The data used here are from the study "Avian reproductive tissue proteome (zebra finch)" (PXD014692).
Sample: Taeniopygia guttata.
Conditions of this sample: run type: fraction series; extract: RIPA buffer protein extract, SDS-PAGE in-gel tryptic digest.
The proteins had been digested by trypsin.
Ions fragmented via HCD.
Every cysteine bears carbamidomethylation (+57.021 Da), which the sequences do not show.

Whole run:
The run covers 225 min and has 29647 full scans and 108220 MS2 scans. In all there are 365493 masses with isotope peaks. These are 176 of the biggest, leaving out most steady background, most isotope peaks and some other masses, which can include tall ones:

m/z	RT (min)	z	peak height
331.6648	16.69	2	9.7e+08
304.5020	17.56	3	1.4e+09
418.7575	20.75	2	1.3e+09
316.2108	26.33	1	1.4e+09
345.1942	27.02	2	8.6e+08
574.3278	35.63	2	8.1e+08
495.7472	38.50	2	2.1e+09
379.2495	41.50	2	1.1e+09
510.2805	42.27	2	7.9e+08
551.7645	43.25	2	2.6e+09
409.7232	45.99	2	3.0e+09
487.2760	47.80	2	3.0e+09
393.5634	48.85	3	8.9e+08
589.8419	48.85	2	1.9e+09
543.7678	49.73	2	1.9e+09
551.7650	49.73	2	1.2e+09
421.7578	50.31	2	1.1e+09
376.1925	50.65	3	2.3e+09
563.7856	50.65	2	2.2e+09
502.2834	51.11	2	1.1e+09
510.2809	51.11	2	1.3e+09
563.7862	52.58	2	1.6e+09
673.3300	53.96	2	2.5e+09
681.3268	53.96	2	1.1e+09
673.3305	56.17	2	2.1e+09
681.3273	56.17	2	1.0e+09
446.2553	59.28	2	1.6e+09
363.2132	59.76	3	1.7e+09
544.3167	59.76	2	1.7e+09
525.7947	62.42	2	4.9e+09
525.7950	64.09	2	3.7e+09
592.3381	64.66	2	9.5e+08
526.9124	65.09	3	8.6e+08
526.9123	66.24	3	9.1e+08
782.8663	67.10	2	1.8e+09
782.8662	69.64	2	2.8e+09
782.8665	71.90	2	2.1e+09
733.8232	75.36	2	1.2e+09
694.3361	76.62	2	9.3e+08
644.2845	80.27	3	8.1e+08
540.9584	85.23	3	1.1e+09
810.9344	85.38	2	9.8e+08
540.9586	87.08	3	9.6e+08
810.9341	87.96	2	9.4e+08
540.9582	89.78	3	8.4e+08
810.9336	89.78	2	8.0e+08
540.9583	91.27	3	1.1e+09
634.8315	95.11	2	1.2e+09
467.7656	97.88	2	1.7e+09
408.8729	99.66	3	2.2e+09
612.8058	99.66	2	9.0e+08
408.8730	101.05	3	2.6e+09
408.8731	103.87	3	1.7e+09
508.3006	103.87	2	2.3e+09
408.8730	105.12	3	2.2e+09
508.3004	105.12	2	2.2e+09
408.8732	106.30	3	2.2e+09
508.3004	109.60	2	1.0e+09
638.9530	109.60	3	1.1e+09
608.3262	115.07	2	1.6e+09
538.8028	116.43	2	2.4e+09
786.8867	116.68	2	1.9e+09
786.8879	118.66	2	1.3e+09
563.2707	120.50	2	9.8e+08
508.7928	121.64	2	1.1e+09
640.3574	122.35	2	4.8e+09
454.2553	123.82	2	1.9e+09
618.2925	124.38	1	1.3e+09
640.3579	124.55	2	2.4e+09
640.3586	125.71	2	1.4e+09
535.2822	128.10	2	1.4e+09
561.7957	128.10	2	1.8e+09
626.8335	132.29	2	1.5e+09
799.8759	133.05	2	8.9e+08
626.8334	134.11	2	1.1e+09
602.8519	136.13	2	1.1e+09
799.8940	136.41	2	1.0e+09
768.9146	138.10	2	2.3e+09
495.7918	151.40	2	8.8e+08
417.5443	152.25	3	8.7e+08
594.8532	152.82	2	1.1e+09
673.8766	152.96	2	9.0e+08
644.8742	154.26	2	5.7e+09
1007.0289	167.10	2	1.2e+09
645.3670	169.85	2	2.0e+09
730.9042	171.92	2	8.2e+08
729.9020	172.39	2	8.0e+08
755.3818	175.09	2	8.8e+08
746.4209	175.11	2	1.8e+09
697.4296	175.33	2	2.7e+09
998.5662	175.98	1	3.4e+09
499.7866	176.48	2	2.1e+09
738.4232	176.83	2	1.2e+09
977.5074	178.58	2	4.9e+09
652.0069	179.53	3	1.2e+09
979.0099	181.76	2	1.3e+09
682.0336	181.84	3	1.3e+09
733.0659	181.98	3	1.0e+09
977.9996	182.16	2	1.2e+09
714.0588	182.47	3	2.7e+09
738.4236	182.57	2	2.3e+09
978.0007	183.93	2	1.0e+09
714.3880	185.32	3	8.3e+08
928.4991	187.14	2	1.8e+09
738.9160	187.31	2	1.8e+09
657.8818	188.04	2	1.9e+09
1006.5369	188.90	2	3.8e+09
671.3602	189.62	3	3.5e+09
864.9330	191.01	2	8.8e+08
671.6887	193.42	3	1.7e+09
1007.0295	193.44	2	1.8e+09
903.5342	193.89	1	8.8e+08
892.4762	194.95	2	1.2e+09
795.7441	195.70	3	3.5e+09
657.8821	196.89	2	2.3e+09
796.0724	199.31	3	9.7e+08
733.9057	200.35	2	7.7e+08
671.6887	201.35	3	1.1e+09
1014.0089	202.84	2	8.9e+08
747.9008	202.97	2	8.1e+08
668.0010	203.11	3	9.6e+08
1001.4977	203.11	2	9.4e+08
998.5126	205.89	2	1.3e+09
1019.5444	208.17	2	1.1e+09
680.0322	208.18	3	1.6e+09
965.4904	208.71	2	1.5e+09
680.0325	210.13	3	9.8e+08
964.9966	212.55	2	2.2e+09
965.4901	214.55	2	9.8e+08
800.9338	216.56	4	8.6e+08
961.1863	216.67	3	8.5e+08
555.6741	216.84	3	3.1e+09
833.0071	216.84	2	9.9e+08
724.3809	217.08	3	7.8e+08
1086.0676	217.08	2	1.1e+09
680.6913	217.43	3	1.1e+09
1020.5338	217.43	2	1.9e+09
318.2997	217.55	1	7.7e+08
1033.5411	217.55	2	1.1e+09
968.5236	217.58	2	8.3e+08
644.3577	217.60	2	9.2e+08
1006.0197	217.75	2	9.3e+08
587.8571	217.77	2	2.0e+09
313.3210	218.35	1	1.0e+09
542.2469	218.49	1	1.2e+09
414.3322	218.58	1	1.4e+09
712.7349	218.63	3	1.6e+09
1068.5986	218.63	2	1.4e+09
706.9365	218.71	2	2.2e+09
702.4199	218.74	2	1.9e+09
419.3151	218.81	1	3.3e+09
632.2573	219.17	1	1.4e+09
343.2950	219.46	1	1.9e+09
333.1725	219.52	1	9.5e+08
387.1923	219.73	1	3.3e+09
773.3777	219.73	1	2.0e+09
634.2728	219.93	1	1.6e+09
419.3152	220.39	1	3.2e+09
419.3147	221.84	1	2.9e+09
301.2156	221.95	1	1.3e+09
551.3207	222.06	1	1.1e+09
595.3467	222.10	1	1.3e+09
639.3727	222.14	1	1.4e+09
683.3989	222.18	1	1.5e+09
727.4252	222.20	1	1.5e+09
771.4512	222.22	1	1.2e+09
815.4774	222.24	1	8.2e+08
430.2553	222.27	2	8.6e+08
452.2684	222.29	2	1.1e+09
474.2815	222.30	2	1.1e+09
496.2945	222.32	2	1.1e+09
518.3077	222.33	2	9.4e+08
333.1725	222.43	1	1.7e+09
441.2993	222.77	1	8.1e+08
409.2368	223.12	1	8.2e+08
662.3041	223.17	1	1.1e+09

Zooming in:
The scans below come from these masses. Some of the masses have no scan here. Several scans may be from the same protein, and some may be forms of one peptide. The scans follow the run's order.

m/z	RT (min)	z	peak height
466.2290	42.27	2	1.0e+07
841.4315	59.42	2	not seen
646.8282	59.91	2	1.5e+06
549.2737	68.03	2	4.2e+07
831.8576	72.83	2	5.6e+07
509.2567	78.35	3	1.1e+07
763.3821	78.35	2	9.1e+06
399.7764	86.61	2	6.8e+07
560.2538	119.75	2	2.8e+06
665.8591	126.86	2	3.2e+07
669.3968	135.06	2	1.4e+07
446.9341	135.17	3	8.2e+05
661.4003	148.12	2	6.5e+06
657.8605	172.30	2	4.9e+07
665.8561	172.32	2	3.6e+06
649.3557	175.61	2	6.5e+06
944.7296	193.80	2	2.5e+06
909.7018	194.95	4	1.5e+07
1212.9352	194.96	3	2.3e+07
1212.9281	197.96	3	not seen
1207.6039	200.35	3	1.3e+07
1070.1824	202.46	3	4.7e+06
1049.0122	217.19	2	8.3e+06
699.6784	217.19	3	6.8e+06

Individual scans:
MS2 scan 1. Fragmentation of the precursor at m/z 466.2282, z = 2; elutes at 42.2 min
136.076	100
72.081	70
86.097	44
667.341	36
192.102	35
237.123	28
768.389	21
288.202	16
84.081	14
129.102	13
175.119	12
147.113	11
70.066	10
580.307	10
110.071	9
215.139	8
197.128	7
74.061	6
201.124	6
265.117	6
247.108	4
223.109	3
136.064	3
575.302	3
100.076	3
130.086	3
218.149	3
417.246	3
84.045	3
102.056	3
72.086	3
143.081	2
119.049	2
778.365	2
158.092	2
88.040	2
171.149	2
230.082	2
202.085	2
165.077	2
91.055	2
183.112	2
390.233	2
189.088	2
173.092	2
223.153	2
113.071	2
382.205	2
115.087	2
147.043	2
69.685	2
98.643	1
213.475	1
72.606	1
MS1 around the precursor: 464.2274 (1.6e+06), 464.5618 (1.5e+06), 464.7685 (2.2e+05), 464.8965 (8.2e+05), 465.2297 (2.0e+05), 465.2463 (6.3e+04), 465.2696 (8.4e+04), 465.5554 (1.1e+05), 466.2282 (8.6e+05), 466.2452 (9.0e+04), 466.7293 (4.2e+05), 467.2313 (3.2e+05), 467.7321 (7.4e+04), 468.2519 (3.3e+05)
Peptide call: YTSYELR
Match confidence: firm
From: Sorting nexin 12 (LOC105759174, H0ZAA4)
Marked peaks:
y1	175.119
y2	288.202
y3	417.246
y4	580.307
y5	667.341
y6	768.389
b2	265.117
y1-NH3	158.092
b2-H2O	247.108
a2	237.123
int. TS	189.088
Imm-T	74.061
Imm-E-H2O	84.045
Imm-L/I	86.097
Imm-E	102.056
Imm-Y	136.076

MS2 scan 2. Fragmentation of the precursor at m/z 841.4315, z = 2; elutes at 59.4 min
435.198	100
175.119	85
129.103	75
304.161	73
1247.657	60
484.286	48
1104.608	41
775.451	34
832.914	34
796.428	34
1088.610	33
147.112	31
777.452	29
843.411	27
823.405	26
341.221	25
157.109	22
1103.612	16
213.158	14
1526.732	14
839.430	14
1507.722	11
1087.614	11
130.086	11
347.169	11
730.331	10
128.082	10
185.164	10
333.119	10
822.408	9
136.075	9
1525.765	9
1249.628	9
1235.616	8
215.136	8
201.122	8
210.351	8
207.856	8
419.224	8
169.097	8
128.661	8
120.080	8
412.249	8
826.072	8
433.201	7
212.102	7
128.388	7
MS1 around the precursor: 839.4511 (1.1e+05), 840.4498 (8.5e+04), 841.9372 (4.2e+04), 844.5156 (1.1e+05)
Peptide call: RYDYLKPIAEEER
Match confidence: firm
From: ATP synthase F(0) complex subunit e, mitochondrial (ATP5ME, A0A674GPQ0)
Marked peaks:
y1	175.119
y2	304.161
y3	433.201
y7	843.411
y10	1247.657
y12	1525.765
b3	435.198
b6	839.430
b12	1507.722
y1-H2O	157.109
b6-NH3	822.408
precursor-NH3++	832.914
Imm-Y	136.075

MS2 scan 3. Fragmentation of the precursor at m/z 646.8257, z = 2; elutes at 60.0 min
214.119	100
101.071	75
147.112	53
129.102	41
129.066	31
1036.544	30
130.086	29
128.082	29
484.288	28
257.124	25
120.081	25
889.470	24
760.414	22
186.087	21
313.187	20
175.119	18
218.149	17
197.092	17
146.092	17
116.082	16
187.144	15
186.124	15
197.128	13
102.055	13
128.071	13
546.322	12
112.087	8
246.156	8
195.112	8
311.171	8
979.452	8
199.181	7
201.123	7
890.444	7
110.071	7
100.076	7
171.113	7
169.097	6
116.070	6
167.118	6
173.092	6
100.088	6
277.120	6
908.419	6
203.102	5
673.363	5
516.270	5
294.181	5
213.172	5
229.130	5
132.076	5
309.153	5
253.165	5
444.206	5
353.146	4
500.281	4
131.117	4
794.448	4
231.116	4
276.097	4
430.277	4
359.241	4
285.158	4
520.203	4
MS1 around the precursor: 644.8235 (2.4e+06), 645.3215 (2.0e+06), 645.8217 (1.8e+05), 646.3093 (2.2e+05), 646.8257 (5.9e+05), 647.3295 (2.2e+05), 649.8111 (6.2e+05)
Peptide call: AGQFEDVTQVAK
Match confidence: good
From: Ubiquitin-like domain-containing protein (A0A674HN92)
Marked peaks:
y1	147.112
y2	218.149
y5	546.322
y7	760.414
y8	889.470
y9	1036.544
b2	129.066
b3	257.124
y1-H2O	129.102
y1-NH3	130.086
y2-NH3	201.123
a2	101.071
a3	229.130
int. DVTQ	444.206
int. QFED	520.203
Imm-E	102.055
Imm-F	120.081

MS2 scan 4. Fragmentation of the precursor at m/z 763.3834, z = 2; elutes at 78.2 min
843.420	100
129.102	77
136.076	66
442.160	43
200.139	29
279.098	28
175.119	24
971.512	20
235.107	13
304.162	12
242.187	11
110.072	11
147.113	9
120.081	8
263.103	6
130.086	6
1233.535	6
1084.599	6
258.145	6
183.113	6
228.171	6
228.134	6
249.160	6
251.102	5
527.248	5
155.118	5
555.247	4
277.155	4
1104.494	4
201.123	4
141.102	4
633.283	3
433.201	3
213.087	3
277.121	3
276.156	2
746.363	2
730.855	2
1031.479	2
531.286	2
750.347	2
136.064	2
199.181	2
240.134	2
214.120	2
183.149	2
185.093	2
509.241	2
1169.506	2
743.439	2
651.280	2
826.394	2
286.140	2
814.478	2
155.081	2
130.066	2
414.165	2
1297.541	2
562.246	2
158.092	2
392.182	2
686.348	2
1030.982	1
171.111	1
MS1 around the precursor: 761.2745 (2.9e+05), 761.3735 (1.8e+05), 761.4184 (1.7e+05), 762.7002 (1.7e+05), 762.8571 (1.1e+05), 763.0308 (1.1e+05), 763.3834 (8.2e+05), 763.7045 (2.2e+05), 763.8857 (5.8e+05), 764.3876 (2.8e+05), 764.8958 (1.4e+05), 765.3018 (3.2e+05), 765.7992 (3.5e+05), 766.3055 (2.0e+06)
Against scan 2, the neutral mass is about 156.10 Da lighter. The peaks in common include scan 2's y1, y2, y3 and y7. Shifted by that mass: scan 2's b3 to 279.098 (b2 here).
Peptide call: YDYLKPIAEEER
Match confidence: firm
From: ATP synthase F(0) complex subunit e, mitochondrial (ATP5ME, A0A674GPQ0)
Marked peaks:
y1	175.119
y2	304.162
y3	433.201
y4	562.246
y5	633.283
y6	746.363
y7	843.420
y8	971.512
y9	1084.599
b2	279.098
b3	442.160
b4	555.247
y1-NH3	158.092
y7-NH3	826.394
a2	251.102
a3	414.165
a4	527.248
int. LK	242.187
int. YL-CO	249.160
int. YL	277.155
int. DYL	392.182
Imm-Y	136.076

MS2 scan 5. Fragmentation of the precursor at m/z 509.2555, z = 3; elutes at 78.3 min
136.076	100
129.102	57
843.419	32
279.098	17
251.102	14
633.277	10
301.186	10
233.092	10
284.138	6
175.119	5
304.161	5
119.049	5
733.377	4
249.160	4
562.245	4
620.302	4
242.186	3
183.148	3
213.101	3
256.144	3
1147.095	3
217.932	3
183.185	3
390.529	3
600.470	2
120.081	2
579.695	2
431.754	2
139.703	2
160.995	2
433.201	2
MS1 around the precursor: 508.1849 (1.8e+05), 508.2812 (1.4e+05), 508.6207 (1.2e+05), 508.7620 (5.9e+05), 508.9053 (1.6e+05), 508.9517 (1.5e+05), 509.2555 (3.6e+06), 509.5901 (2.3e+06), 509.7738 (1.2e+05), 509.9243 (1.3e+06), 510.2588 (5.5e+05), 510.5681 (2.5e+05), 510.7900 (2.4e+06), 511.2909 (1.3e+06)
The same neutral mass as scan 4, in a different charge state and at about the same time. Shared peaks include that scan's b2, y1, y2, y3, y4, y5 and y7.
Peptide call: YDYLKPIAEEER
Match confidence: firm
From: ATP synthase F(0) complex subunit e, mitochondrial (ATP5ME, A0A674GPQ0)
Marked peaks:
y1	175.119
y2	304.161
y3	433.201
y4	562.245
y5	633.277
y7	843.419
b2	279.098
a2	251.102
int. LK	242.186
Imm-Y	136.076

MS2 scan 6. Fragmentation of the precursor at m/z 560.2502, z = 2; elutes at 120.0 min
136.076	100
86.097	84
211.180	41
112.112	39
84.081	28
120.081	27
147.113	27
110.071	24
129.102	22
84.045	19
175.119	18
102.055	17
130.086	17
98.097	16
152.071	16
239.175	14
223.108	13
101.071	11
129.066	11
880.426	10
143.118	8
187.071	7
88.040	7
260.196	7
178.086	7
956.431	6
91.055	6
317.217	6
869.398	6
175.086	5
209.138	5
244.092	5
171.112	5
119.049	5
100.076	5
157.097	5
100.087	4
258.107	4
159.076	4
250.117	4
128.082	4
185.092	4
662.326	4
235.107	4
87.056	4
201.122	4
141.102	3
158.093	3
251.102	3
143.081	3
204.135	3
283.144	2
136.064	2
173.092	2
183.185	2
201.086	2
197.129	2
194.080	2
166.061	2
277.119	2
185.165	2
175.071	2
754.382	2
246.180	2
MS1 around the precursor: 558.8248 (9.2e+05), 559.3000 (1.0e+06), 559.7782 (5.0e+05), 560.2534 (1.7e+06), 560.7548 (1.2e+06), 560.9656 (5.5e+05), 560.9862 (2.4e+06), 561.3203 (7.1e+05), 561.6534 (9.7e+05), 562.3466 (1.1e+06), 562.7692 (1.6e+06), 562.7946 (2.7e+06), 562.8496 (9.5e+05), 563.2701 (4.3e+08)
Peptide call: YSDFEW(diox)LK
Match confidence: fair
From: Sorting nexin 12 (LOC105759174, H0ZAA4), if the peptide is right
Marked peaks:
y1	147.113
y2	260.196
y5	754.382
y6	869.398
y7	956.431
b2	251.102
y1-H2O	129.102
y1-NH3	130.086
a2	223.108
Imm-E-H2O	84.045
Imm-K-NH3	84.081
Imm-L/I	86.097
Imm-D	88.040
Imm-E	102.055
Imm-F	120.081
Imm-Y	136.076

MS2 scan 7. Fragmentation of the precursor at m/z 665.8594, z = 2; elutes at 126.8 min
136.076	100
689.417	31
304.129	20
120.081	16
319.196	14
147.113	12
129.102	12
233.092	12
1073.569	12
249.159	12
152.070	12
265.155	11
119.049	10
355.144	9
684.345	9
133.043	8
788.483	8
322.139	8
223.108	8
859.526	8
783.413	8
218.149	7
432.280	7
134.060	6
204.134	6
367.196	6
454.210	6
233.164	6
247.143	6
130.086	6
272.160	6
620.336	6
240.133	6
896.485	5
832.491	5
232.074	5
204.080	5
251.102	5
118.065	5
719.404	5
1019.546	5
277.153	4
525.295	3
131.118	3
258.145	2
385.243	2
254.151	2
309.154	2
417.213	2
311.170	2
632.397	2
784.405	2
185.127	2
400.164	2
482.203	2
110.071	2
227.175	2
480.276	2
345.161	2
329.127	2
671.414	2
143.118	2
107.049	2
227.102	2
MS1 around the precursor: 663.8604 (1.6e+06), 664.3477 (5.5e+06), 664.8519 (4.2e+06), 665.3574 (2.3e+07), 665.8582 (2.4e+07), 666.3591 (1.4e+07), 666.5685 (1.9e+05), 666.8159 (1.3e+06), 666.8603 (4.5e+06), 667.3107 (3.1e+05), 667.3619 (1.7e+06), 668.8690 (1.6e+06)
Peptide call: YSALLVGM(ox)IYGK
Match confidence: firm
From: ATP synthase F(0) complex subunit e, mitochondrial (ATP5ME, A0A674GPQ0)
Marked peaks:
y1	147.113
y2	204.134
y3	367.196
y4	480.276
y6	684.345
y7	783.413
y8	896.485
b2	251.102
b3	322.139
y1-H2O	129.102
y1-NH3	130.086
y6-CH4SO	620.336
y7-CH4SO	719.404
y8-CH4SO	832.491
b2-H2O	233.092
b3-H2O	304.129
b4-H2O	417.213
a2	223.108
int. AL	185.127
int. LL	227.175
int. IY-CO	249.159
int. SAL-H2O	254.151
int. SAL	272.160
int. IY	277.153
int. SALL	385.243
Imm-Y	136.076

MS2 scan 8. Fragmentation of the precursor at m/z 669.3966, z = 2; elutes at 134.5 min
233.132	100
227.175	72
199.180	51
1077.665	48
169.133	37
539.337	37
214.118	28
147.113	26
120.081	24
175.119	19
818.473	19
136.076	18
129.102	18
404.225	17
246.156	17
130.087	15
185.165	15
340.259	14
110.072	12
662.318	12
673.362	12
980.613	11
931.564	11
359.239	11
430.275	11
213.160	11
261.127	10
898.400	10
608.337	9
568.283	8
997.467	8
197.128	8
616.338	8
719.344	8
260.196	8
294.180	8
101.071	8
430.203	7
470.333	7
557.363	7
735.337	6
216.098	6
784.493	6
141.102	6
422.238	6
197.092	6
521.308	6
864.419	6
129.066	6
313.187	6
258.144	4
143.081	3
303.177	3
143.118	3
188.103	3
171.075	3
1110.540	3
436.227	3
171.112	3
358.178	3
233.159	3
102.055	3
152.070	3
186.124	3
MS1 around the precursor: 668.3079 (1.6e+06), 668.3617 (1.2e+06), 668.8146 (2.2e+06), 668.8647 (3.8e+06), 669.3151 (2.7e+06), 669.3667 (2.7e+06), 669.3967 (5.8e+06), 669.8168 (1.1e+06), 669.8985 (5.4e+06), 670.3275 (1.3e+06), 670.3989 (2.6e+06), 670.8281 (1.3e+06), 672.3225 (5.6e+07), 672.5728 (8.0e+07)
Peptide call: M(ox)IPPVQVSPLIK
Match confidence: firm
From: ATP synthase F(0) complex subunit e, mitochondrial (ATP5ME, A0A674GPQ0)
Marked peaks:
y1	147.113
y2	260.196
y4	470.333
y5	557.363
y7	784.493
y9	980.613
y10	1077.665
y10++	539.337
b2	261.127
b3	358.178
y1-H2O	129.102
y1-NH3	130.087
b2-CH4SO	197.128
b3-CH4SO	294.180
a2	233.132
int. PPVQ	422.238
int. PPVQV	521.308
int. PPVQVS	608.337
Imm-Q	101.071

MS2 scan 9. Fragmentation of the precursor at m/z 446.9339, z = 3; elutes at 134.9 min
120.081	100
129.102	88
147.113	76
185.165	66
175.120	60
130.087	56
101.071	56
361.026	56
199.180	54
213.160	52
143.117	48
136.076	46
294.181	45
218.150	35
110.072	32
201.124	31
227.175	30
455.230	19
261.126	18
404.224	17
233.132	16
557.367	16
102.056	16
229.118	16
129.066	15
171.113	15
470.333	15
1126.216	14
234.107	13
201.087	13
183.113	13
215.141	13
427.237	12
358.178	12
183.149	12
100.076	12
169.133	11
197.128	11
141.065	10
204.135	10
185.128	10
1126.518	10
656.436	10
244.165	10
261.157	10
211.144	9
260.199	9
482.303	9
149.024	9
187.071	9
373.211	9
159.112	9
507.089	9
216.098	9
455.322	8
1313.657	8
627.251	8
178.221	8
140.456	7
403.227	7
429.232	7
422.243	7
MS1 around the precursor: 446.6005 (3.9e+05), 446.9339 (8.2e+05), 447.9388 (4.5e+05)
Peptide call: M(ox)IPPVQVSPLIK isolated at M+1
Match confidence: firm
From: ATP synthase F(0) complex subunit e, mitochondrial (ATP5ME, A0A674GPQ0)
Marked peaks:
y1	147.113
y2	260.199
y4	470.333
y5	557.367
y6	656.436
b2	261.126
b3	358.178
b4	455.230
y1-H2O	129.102
y1-NH3	130.087
y9-NH3++	482.303
b2-CH4SO	197.128
b3-CH4SO	294.181
a2	233.132
a4	427.237
Imm-Q	101.071

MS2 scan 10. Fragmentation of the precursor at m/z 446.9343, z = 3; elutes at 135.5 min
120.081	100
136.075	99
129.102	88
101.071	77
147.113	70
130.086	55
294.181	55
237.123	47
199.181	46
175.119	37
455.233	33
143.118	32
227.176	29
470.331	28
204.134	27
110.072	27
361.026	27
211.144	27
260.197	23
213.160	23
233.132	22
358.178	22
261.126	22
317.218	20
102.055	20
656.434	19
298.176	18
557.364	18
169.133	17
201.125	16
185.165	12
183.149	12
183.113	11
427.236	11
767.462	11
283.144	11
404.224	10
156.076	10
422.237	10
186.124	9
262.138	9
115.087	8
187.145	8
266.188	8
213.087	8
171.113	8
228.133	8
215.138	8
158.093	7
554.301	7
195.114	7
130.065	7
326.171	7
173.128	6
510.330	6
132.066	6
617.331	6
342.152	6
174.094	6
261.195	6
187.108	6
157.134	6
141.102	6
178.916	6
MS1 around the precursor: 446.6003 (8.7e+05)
Peptide call: M(ox)IPPVQVSPLIK isolated at M+1
Match confidence: firm
From: ATP synthase F(0) complex subunit e, mitochondrial (ATP5ME, A0A674GPQ0)
Marked peaks:
y1	147.113
y2	260.197
y3++	187.145
y4	470.331
y5	557.364
y6	656.434
b2	261.126
b3	358.178
b4	455.233
b5	554.301
y1-H2O	129.102
y1-NH3	130.086
y7-NH3	767.462
b3-CH4SO	294.181
a2	233.132
a4	427.236
int. SPL	298.176
int. PPVQ	422.237
Imm-Q	101.071

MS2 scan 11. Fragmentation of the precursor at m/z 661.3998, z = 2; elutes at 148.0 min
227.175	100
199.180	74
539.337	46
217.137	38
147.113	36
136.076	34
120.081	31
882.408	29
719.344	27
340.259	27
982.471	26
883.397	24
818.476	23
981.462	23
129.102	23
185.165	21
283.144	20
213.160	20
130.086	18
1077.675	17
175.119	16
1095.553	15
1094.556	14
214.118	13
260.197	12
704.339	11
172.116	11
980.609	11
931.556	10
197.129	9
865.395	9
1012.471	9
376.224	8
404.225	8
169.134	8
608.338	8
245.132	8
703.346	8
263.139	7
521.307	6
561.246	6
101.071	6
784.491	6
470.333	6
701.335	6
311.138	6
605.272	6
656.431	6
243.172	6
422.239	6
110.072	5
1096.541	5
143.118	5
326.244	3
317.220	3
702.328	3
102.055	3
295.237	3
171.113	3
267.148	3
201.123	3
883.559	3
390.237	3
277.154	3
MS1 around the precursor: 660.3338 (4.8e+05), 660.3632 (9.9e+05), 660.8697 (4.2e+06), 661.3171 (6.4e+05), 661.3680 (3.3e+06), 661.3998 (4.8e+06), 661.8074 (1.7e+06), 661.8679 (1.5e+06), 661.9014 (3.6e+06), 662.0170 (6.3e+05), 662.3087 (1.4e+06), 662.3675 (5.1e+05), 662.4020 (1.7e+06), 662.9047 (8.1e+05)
Against scan 8, this peptide measures about 15.99 Da lighter. The peaks in common include scan 8's y1, y2, y4, y7, y9, y10 and y10++. Shifted by that mass: that scan's b2 to 245.132.
Peptide call: MIPPVQVSPLIK
Match confidence: firm
From: ATP synthase F(0) complex subunit e, mitochondrial (ATP5ME, A0A674GPQ0)
Marked peaks:
y1	147.113
y2	260.197
y4	470.333
y6	656.431
y7	784.491
y8	883.559
y9	980.609
y10	1077.675
y10++	539.337
b2	245.132
y1-H2O	129.102
y1-NH3	130.086
y2-NH3	243.172
a2	217.137
int. PPVQ	422.239
int. PPVQV	521.307
int. PPVQVS	608.338
Imm-Q	101.071

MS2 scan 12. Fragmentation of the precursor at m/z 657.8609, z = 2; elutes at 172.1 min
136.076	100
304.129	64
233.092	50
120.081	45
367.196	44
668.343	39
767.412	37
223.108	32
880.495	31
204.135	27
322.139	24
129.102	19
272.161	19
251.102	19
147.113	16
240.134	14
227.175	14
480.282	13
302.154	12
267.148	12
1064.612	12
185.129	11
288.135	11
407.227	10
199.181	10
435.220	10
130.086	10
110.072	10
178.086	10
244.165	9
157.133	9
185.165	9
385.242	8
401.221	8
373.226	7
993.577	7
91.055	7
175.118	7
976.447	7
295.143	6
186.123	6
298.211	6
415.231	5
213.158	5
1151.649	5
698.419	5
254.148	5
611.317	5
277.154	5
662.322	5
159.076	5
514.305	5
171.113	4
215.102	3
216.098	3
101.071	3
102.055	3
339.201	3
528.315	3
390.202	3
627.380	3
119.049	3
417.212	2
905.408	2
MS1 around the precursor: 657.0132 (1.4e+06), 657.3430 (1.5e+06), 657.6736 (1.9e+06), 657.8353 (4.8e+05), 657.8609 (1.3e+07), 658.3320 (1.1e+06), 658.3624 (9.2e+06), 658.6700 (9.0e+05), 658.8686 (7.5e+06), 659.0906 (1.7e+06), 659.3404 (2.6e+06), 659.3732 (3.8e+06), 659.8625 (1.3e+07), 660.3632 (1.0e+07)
Compared with scan 7, this peptide measures about 16.00 Da lighter. Shared peaks include that scan's b2, b3, y1, y2, y3 and y4. Moved by the same mass: that scan's y6 to 668.343, y7 to 767.412, y8 to 880.495.
Peptide call: YSALLVGMIYGK
Match confidence: firm
From: ATP synthase F(0) complex subunit e, mitochondrial (ATP5ME, A0A674GPQ0)
Marked peaks:
y1	147.113
y2	204.135
y3	367.196
y4	480.282
y5	611.317
y6	668.343
y7	767.412
y8	880.495
y9	993.577
y10	1064.612
y11	1151.649
b2	251.102
b3	322.139
b4	435.220
y1-H2O	129.102
y1-NH3	130.086
y2-H2O	186.123
b2-H2O	233.092
b3-H2O	304.129
b4-H2O	417.212
a2	223.108
a4	407.227
int. AL-CO	157.133
int. SA	159.076
int. AL	185.129
int. LV-CO	185.165
int. LL-CO	199.181
int. LV	213.158
int. LL	227.175
int. SAL-H2O	254.148
int. SAL	272.161
int. IY	277.154
int. VGM	288.135
int. ALL	298.211
int. GMI	302.154
int. SALL	385.242
int. LVGM	401.221
Imm-Y	136.076

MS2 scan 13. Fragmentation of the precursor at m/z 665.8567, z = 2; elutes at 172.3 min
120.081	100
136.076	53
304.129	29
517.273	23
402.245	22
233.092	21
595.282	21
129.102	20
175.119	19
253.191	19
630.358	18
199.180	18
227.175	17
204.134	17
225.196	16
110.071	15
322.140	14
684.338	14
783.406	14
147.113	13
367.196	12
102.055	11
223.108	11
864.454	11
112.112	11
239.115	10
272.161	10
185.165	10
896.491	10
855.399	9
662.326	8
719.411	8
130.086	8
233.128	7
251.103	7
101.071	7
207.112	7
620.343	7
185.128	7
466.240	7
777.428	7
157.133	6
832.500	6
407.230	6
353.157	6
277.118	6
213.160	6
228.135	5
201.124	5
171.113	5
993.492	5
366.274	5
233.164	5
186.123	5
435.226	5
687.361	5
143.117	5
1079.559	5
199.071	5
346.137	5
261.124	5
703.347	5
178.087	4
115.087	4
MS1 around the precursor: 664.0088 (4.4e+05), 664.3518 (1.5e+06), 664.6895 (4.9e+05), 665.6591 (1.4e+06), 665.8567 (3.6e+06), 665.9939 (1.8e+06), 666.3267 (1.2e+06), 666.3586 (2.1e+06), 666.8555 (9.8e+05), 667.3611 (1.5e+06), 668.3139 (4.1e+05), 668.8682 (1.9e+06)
The same precursor as scan 7, but 46 min later. The peaks in common include that scan's b2, b3, y1, y2, y3, y6, y7 and y8.
Peptide call: YSALLVGM(ox)IYGK
Match confidence: firm
From: ATP synthase F(0) complex subunit e, mitochondrial (ATP5ME, A0A674GPQ0)
Marked peaks:
y1	147.113
y2	204.134
y3	367.196
y6	684.338
y7	783.406
y8	896.491
b2	251.103
b3	322.140
b4	435.226
y1-H2O	129.102
y1-NH3	130.086
y2-H2O	186.123
y6-CH4SO	620.343
y7-CH4SO	719.411
b2-H2O	233.092
b3-H2O	304.129
a2	223.108
a4	407.230
int. SAL	272.161
Imm-Y	136.076

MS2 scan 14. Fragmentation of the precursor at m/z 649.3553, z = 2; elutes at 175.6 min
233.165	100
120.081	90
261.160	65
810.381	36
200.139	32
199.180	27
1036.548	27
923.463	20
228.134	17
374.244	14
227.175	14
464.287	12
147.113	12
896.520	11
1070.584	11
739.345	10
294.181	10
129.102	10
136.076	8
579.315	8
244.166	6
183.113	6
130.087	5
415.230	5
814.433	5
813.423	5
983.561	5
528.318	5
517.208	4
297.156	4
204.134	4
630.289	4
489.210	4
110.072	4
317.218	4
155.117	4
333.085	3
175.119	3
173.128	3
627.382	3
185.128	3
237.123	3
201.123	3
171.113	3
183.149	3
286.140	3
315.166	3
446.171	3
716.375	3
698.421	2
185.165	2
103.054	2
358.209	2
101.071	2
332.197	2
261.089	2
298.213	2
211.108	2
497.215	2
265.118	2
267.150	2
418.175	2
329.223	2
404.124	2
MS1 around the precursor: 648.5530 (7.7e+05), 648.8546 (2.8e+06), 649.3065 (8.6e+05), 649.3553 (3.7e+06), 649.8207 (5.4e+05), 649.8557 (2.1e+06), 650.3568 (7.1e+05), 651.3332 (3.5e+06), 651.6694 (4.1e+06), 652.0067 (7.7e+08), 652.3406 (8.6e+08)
Peptide call: FILIACDGLFK isolated at M+1
Match confidence: firm
From: Integrin-linked kinase-associated serine/threonine phosphatase 2C (ILKAP, H0Z839)
Marked peaks:
y1	147.113
y2	294.181
y4	464.287
y5	579.315
y6	739.345
y7	810.381
y8	923.463
y9	1036.548
b2	261.160
b3	374.244
y1-H2O	129.102
y1-NH3	130.087
a2	233.165
int. GL	171.113
int. IA	185.128
int. IL-CO	199.180
int. IL	227.175
int. DGL	286.140
int. LIA	298.213
int. CDG	333.085
int. ACDG	404.124
int. CDGL	446.171
Imm-F	120.081

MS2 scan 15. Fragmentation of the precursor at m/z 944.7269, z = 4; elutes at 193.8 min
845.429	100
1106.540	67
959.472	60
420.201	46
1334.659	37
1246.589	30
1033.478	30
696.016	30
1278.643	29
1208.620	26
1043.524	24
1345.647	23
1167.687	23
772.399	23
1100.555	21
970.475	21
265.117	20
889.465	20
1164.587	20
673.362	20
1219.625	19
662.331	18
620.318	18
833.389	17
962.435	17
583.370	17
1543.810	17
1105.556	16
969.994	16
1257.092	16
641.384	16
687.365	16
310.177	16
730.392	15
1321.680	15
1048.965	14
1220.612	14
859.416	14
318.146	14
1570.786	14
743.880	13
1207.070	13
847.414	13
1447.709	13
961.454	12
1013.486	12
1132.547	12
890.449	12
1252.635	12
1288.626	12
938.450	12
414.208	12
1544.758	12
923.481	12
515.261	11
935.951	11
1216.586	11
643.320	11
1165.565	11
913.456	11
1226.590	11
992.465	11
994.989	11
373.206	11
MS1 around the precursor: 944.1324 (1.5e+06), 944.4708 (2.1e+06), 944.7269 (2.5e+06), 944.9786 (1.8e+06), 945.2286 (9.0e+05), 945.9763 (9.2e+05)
Peptide call: RLNAKPQDLTDAYGPPSNFLEIDIFNPQTVGMGR isolated at M+1
Match confidence: good
From: Sorting nexin 12 (LOC105759174, H0ZAA4)
Marked peaks:
y4	420.201
y6	620.318
y8	845.429
y9	959.472
y10	1106.540
y11	1219.625
y12	1334.659
y13	1447.709
y22++	1226.590
b5	583.370
b13++	743.880
b14	1543.810
b14++	772.399
b14+++	515.261
b18++	969.994
b19++	1043.524
b19+++	696.016
b21++	1164.587
b23++	1278.643
b24+++	890.449
y8-H2O++	414.208
int. YGP	318.146

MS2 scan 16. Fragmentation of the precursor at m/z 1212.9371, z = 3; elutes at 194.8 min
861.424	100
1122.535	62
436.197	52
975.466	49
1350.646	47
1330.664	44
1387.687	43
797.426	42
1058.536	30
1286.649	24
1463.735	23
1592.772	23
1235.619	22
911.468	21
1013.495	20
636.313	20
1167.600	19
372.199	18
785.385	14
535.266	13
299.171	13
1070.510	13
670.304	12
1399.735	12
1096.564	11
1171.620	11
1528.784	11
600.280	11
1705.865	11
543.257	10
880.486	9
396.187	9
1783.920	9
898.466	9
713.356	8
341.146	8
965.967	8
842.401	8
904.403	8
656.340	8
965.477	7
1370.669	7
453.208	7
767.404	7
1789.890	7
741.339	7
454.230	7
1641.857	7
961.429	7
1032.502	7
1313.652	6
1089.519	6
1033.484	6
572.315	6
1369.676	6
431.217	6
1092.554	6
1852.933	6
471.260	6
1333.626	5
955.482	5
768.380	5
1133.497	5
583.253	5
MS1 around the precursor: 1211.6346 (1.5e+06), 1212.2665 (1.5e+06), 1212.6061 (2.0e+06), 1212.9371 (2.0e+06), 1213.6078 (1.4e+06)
Peptide call: LNAKPQDLTDAYGPPSNFLEIDIFNPQTVGM(ox)GR isolated at M+2
Match confidence: good
From: Sorting nexin 12 (LOC105759174, H0ZAA4)
Marked peaks:
y4	436.197
y5	535.266
y6	636.313
y8	861.424
y8++	431.217
y9	975.466
y10	1122.535
y11	1235.619
y12	1350.646
y13	1463.735
y14	1592.772
y15	1705.865
y16	1852.933
b3	299.171
b7	767.404
b8	880.486
b10	1096.564
b11	1167.600
b12	1330.664
b13	1387.687
b18++	965.477
y4-CH4SO	372.199
y6-CH4SO	572.315
y8-CH4SO	797.426
y9-CH4SO	911.468
y10-CH4SO	1058.536
y11-CH4SO	1171.620
y12-CH4SO	1286.649
y12-NH3	1333.626
y13-CH4SO	1399.735
y15-CH4SO	1641.857
b13-H2O	1369.676
b13-NH3	1370.669
b19-NH3++	1013.495
int. PQD	341.146
int. PPSN	396.187
int. PQDL	454.230
int. PPSNF	543.257
int. PPSNFL	656.340
int. PQDLTD	670.304

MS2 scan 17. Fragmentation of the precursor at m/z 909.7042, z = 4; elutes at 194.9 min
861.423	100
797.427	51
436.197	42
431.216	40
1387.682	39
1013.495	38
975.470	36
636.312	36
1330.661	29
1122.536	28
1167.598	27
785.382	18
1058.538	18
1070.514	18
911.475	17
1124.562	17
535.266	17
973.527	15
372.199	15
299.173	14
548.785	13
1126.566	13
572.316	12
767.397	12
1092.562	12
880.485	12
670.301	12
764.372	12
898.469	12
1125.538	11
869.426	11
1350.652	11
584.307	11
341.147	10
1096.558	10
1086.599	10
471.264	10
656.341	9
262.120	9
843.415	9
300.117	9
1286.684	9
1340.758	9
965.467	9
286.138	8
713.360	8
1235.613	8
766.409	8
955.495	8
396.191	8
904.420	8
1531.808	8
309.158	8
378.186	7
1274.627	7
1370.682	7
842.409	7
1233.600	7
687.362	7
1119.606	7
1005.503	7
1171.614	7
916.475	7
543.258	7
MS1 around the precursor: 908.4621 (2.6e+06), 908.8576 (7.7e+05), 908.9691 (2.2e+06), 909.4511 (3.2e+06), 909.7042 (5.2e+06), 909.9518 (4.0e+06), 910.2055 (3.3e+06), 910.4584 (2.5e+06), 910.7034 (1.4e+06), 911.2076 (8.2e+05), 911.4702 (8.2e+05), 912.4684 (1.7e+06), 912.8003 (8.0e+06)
Peptide call: LNAKPQDLTDAYGPPSNFLEIDIFNPQTVGM(ox)GR isolated at M+1
Match confidence: firm
From: Sorting nexin 12 (LOC105759174, H0ZAA4)
Marked peaks:
y4	436.197
y5	535.266
y6	636.312
y7	764.372
y8	861.423
y8++	431.216
y9	975.470
y10	1122.536
y11	1235.613
y12	1350.652
y20++	1124.562
b3	299.173
b7	767.397
b8	880.485
b10	1096.558
b10++	548.785
b11	1167.598
b11++	584.307
b12	1330.661
b13	1387.682
b18++	965.467
y4-CH4SO	372.199
y5-CH4SO	471.264
y6-CH4SO	572.316
y8-CH4SO	797.427
y8-H2O	843.415
y10-CH4SO	1058.538
y11-CH4SO	1171.614
y20-CH4SO++	1092.562
b19-NH3++	1013.495
int. NF	262.120
int. PQD	341.147
int. PPSNF	543.258
int. PPSNFL	656.341
int. PQDLTD	670.301

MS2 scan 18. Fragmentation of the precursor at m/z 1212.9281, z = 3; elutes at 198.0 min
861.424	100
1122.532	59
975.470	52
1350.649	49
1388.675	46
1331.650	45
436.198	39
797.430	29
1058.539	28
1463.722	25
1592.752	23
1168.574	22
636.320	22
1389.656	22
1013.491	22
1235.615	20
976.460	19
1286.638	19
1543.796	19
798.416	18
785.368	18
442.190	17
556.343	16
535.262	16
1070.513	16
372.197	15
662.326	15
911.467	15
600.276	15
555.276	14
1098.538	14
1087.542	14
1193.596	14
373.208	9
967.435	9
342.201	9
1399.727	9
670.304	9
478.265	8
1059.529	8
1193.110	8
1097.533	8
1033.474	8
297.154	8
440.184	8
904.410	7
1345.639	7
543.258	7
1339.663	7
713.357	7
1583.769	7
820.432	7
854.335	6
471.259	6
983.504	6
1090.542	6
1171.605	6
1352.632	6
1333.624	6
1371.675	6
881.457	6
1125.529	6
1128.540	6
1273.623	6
Peptide call: LN(deam)AKPQDLTDAYGPPSNFLEIDIFNPQTVGM(ox)GR isolated at M+1
Match confidence: fair
Other possibilities: LNAKPQ(deam)DLTDAYGPPSNFLEIDIFNPQTVGM(ox)GR isolated at M+1 (speculative)
From: Sorting nexin 12 (LOC105759174, H0ZAA4)
Marked peaks (best match):
y4	436.198
y5	535.262
y6	636.320
y8	861.424
y9	975.470
y10	1122.532
y11	1235.615
y12	1350.649
y13	1463.722
y14	1592.752
b8	881.457
b10	1097.533
b11	1168.574
b12	1331.650
b13	1388.675
y4-CH4SO	372.197
y9-CH4SO	911.467
y10-CH4SO	1058.539
y12-CH4SO	1286.638
y12-NH3	1333.624
y13-CH4SO	1399.727
b19-H2O++	1013.491
int. IDI	342.201
int. PPSNF	543.258
int. PQDLT	555.276
int. PQDLTD	670.304
b10 13C	1098.538

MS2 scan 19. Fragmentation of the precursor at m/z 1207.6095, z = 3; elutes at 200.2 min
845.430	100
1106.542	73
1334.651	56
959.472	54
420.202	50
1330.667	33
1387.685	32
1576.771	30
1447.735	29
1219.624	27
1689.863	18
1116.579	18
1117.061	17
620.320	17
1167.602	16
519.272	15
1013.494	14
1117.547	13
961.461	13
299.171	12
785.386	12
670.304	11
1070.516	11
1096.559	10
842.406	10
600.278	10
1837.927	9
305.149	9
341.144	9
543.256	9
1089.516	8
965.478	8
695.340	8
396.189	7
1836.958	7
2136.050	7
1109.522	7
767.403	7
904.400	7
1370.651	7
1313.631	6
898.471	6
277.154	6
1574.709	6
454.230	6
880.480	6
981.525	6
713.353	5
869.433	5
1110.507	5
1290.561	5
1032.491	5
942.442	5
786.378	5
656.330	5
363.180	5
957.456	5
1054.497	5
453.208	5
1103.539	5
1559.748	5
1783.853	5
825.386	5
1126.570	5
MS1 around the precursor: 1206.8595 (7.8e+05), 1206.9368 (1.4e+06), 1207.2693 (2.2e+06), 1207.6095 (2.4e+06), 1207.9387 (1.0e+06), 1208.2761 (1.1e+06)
Peptide call: LNAKPQDLTDAYGPPSN(deam)FLEIDIFNPQTVGMGR isolated at M+1
Match confidence: tentative
Other possibilities: LNAKPQDLTDAYGPPSNFLEIDIFNPQTVGMGR isolated at M+2 (speculative)
From: Sorting nexin 12 (LOC105759174, H0ZAA4)
Marked peaks (best match):
y3	363.180
y4	420.202
y5	519.272
y6	620.320
y8	845.430
y9	959.472
y10	1106.542
y11	1219.624
y12	1334.651
y13	1447.735
y14	1576.771
y15	1689.863
y19	2136.050
y20++	1117.061
y25++	1370.651
b3	299.171
b7	767.403
b8	880.480
b9	981.525
b10	1096.559
b11	1167.602
b12	1330.667
b13	1387.685
b17	1783.853
y9-NH3	942.442
y10-NH3	1089.516
y14-NH3	1559.748
b12-NH3	1313.631
b18-NH3++	957.456
b19-H2O++	1013.494
int. PQD	341.144
int. PQDL	454.230
int. PQDLTD	670.304

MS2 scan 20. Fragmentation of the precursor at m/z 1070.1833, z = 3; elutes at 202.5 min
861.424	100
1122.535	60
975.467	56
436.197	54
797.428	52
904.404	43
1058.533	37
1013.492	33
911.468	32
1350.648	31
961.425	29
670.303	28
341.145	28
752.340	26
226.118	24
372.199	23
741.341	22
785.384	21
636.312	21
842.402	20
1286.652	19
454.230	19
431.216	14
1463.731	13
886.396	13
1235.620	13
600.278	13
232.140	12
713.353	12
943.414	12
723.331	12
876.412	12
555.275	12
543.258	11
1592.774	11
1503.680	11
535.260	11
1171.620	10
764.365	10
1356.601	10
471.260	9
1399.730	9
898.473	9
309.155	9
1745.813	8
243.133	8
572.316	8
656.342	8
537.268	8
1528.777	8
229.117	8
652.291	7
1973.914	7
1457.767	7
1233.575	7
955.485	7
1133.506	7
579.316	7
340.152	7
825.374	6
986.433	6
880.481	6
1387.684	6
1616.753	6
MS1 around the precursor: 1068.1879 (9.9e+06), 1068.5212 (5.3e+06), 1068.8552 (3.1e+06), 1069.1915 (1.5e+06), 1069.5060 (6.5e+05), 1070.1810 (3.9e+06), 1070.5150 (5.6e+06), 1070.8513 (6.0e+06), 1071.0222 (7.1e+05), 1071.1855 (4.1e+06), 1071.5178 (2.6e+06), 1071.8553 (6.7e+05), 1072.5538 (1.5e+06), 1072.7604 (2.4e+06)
Peptide call: PQDLTDAYGPPSNFLEIDIFNPQTVGM(ox)GR
Match confidence: firm
From: Sorting nexin 12 (LOC105759174, H0ZAA4)
Marked peaks:
y2	232.140
y4	436.197
y5	535.260
y6	636.312
y7	764.365
y8	861.424
y8++	431.216
y9	975.467
y10	1122.535
y11	1235.620
y12	1350.648
y13	1463.731
y14	1592.774
b2	226.118
b3	341.145
b4	454.230
b5	555.275
b6	670.303
b7	741.341
b8	904.404
b9	961.425
b13	1356.601
b14	1503.680
b15	1616.753
b16	1745.813
b18	1973.914
y4-CH4SO	372.199
y6-CH4SO	572.316
y8-CH4SO	797.428
y9-CH4SO	911.468
y10-CH4SO	1058.533
y11-CH4SO	1171.620
y12-CH4SO	1286.652
y13-CH4SO	1399.730
y14-CH4SO	1528.777
b5-H2O	537.268
b6-H2O	652.291
b7-H2O	723.331
b8-H2O	886.396
b9-H2O	943.414
a8	876.412
int. DL	229.117
int. LE	243.133
int. PPSNF	543.258
int. PPSNFL	656.342

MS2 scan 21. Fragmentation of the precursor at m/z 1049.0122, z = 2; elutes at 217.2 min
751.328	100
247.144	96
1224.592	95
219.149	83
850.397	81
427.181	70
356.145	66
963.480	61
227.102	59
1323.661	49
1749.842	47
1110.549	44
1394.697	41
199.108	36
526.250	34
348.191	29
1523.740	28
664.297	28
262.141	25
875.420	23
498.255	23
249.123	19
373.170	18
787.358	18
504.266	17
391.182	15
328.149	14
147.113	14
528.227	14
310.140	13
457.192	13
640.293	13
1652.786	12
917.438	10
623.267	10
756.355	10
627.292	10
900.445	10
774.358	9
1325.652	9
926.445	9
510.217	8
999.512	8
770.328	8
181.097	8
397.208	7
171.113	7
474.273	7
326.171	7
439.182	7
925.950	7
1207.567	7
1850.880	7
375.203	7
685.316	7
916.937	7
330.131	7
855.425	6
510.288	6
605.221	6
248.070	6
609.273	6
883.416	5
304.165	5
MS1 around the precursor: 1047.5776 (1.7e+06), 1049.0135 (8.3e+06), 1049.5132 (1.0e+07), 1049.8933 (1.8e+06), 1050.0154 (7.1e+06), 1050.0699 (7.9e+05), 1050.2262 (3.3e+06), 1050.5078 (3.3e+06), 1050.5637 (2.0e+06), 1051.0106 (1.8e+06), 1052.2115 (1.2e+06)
Peptide call: VFTPEEAVNFIVSCLEDK
Match confidence: firm
From: Integrin-linked kinase-associated serine/threonine phosphatase 2C (ILKAP, H0Z839)
Marked peaks:
y1	147.113
y2	262.141
y3	391.182
y4	504.266
y5	664.297
y6	751.328
y7	850.397
y8	963.480
y9	1110.549
y10	1224.592
y11	1323.661
y12	1394.697
y13	1523.740
y14	1652.786
y15	1749.842
y15++	875.420
y16	1850.880
y16++	925.950
b2	247.144
b3	348.191
y3-H2O	373.170
y10-NH3	1207.567
y16-H2O++	916.937
y16-NH3++	917.438
b6-H2O	685.316
b7-H2O	756.355
b8-H2O	855.425
a2	219.149
int. AV	171.113
int. TP-H2O	181.097
int. TP	199.108
int. PE	227.102
int. SC	248.070
int. FT	249.123
int. TPE-H2O	310.140
int. TPE	328.149
int. EEA	330.131
int. PEE	356.145
int. NFI	375.203
int. PEEA	427.181
int. TPEE	457.192
int. VNFI	474.273
int. PEEAV	526.250
int. PEEAVN	640.293
y16++ 13C	926.445

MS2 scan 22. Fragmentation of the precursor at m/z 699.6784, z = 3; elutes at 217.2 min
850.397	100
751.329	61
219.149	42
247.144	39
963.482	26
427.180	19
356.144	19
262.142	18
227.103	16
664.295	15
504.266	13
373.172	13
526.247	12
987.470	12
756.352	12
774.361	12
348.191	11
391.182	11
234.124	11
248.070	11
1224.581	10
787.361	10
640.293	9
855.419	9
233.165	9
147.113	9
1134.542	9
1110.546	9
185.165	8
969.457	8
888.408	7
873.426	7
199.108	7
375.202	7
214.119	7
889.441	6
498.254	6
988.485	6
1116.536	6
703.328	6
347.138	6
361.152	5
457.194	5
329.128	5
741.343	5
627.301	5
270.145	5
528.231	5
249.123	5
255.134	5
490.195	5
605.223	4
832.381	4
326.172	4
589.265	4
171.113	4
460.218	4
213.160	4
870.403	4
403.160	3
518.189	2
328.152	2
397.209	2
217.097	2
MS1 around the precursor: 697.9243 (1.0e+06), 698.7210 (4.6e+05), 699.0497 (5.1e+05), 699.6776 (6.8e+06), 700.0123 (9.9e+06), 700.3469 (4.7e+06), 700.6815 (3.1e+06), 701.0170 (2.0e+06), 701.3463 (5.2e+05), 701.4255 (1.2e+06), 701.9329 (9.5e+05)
Same neutral mass as scan 21, in a different charge state and at about the same time. Recurring here: that scan's y3, y4, y5, y6, y7, y8, y9 and y10.
Peptide call: VFTPEEAVNFIVSCLEDK
Match confidence: firm
From: Integrin-linked kinase-associated serine/threonine phosphatase 2C (ILKAP, H0Z839)
Marked peaks:
y1	147.113
y2	262.142
y3	391.182
y4	504.266
y5	664.295
y6	751.329
y7	850.397
y8	963.482
y9	1110.546
y10	1224.581
b2	247.144
b3	348.191
b6	703.328
b7	774.361
b8	873.426
b9	987.470
b10	1134.542
y3-H2O	373.172
y7-H2O	832.381
b7-H2O	756.352
b8-H2O	855.419
b9-H2O	969.457
b10-H2O	1116.536
a2	219.149
int. AV	171.113
int. IV-CO	185.165
int. TP	199.108
int. IV	213.160
int. VN	214.119
int. PE	227.103
int. SC	248.070
int. FT	249.123
int. TPE	328.152
int. VSC-H2O	329.128
int. VSC	347.138
int. PEE	356.144
int. SCL	361.152
int. NFI	375.202
int. PEEA	427.180
int. TPEE	457.194
int. IVSC	460.218
int. SCLE	490.195
int. CLED	518.189
int. PEEAV	526.247
int. PEEAVN	640.293

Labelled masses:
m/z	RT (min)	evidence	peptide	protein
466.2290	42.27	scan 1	YTSYELR	Sorting nexin 12 (H0ZAA4)
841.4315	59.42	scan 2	RYDYLKPIAEEER	ATP5ME
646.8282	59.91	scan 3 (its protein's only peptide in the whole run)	AGQFEDVTQVAK	Ubiquitin-like domain-containing protein (A0A674HN92) (rests on one peptide)
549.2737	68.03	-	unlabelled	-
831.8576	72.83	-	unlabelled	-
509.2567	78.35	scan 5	YDYLKPIAEEER	ATP5ME
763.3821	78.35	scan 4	YDYLKPIAEEER	ATP5ME
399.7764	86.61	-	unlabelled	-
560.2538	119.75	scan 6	YSDFEW(diox)LK (uncertain)	Sorting nexin 12 (H0ZAA4), if the peptide is right
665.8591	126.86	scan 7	YSALLVGM(ox)IYGK	ATP5ME
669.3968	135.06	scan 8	M(ox)IPPVQVSPLIK	ATP5ME
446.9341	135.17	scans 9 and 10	M(ox)IPPVQVSPLIK isolated at M+1	ATP5ME
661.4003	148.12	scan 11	MIPPVQVSPLIK	ATP5ME
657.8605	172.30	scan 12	YSALLVGMIYGK	ATP5ME
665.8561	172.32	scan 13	YSALLVGM(ox)IYGK	ATP5ME
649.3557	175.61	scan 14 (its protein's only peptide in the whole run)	FILIACDGLFK isolated at M+1	ILKAP (rests on one peptide)
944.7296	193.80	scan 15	RLNAKPQDLTDAYGPPSNFLEIDIFNPQTVGMGR isolated at M+1	Sorting nexin 12 (H0ZAA4)
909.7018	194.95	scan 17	LNAKPQDLTDAYGPPSNFLEIDIFNPQTVGM(ox)GR isolated at M+1	Sorting nexin 12 (H0ZAA4)
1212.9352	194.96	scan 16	LNAKPQDLTDAYGPPSNFLEIDIFNPQTVGM(ox)GR isolated at M+2	Sorting nexin 12 (H0ZAA4)
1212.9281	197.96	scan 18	LN(deam)AKPQDLTDAYGPPSNFLEIDIFNPQTVGM(ox)GR isolated at M+1 (uncertain)	Sorting nexin 12 (H0ZAA4)
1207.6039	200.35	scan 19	LNAKPQDLTDAYGPPSN(deam)FLEIDIFNPQTVGMGR isolated at M+1 (uncertain)	Sorting nexin 12 (H0ZAA4)
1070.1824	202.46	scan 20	PQDLTDAYGPPSNFLEIDIFNPQTVGM(ox)GR	Sorting nexin 12 (H0ZAA4)
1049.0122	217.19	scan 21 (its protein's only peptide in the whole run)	VFTPEEAVNFIVSCLEDK	ILKAP (rests on one peptide)
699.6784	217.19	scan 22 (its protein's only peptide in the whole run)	VFTPEEAVNFIVSCLEDK	ILKAP (rests on one peptide)

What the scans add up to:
- Scans 1, 15, 16, 17, 18, 19 and 20: 4 peptides of Sorting nexin 12 (LOC105759174, H0ZAA4). These scans cover residues 11-44 and 47-53 of its 383 residues. Scan 6 may belong here too.
- Scans 2, 4, 5, 7, 8, 9, 10, 11, 12 and 13: 4 peptides of ATP synthase F(0) complex subunit e, mitochondrial (ATP5ME, A0A674GPQ0). These scans cover residues 53-64, 114-125 and 127-139 of its 169 residues.
- Scans 14, 21 and 22: 2 peptides of Integrin-linked kinase-associated serine/threonine phosphatase 2C (ILKAP, H0Z839). These scans cover residues 318-346 of its 390 residues.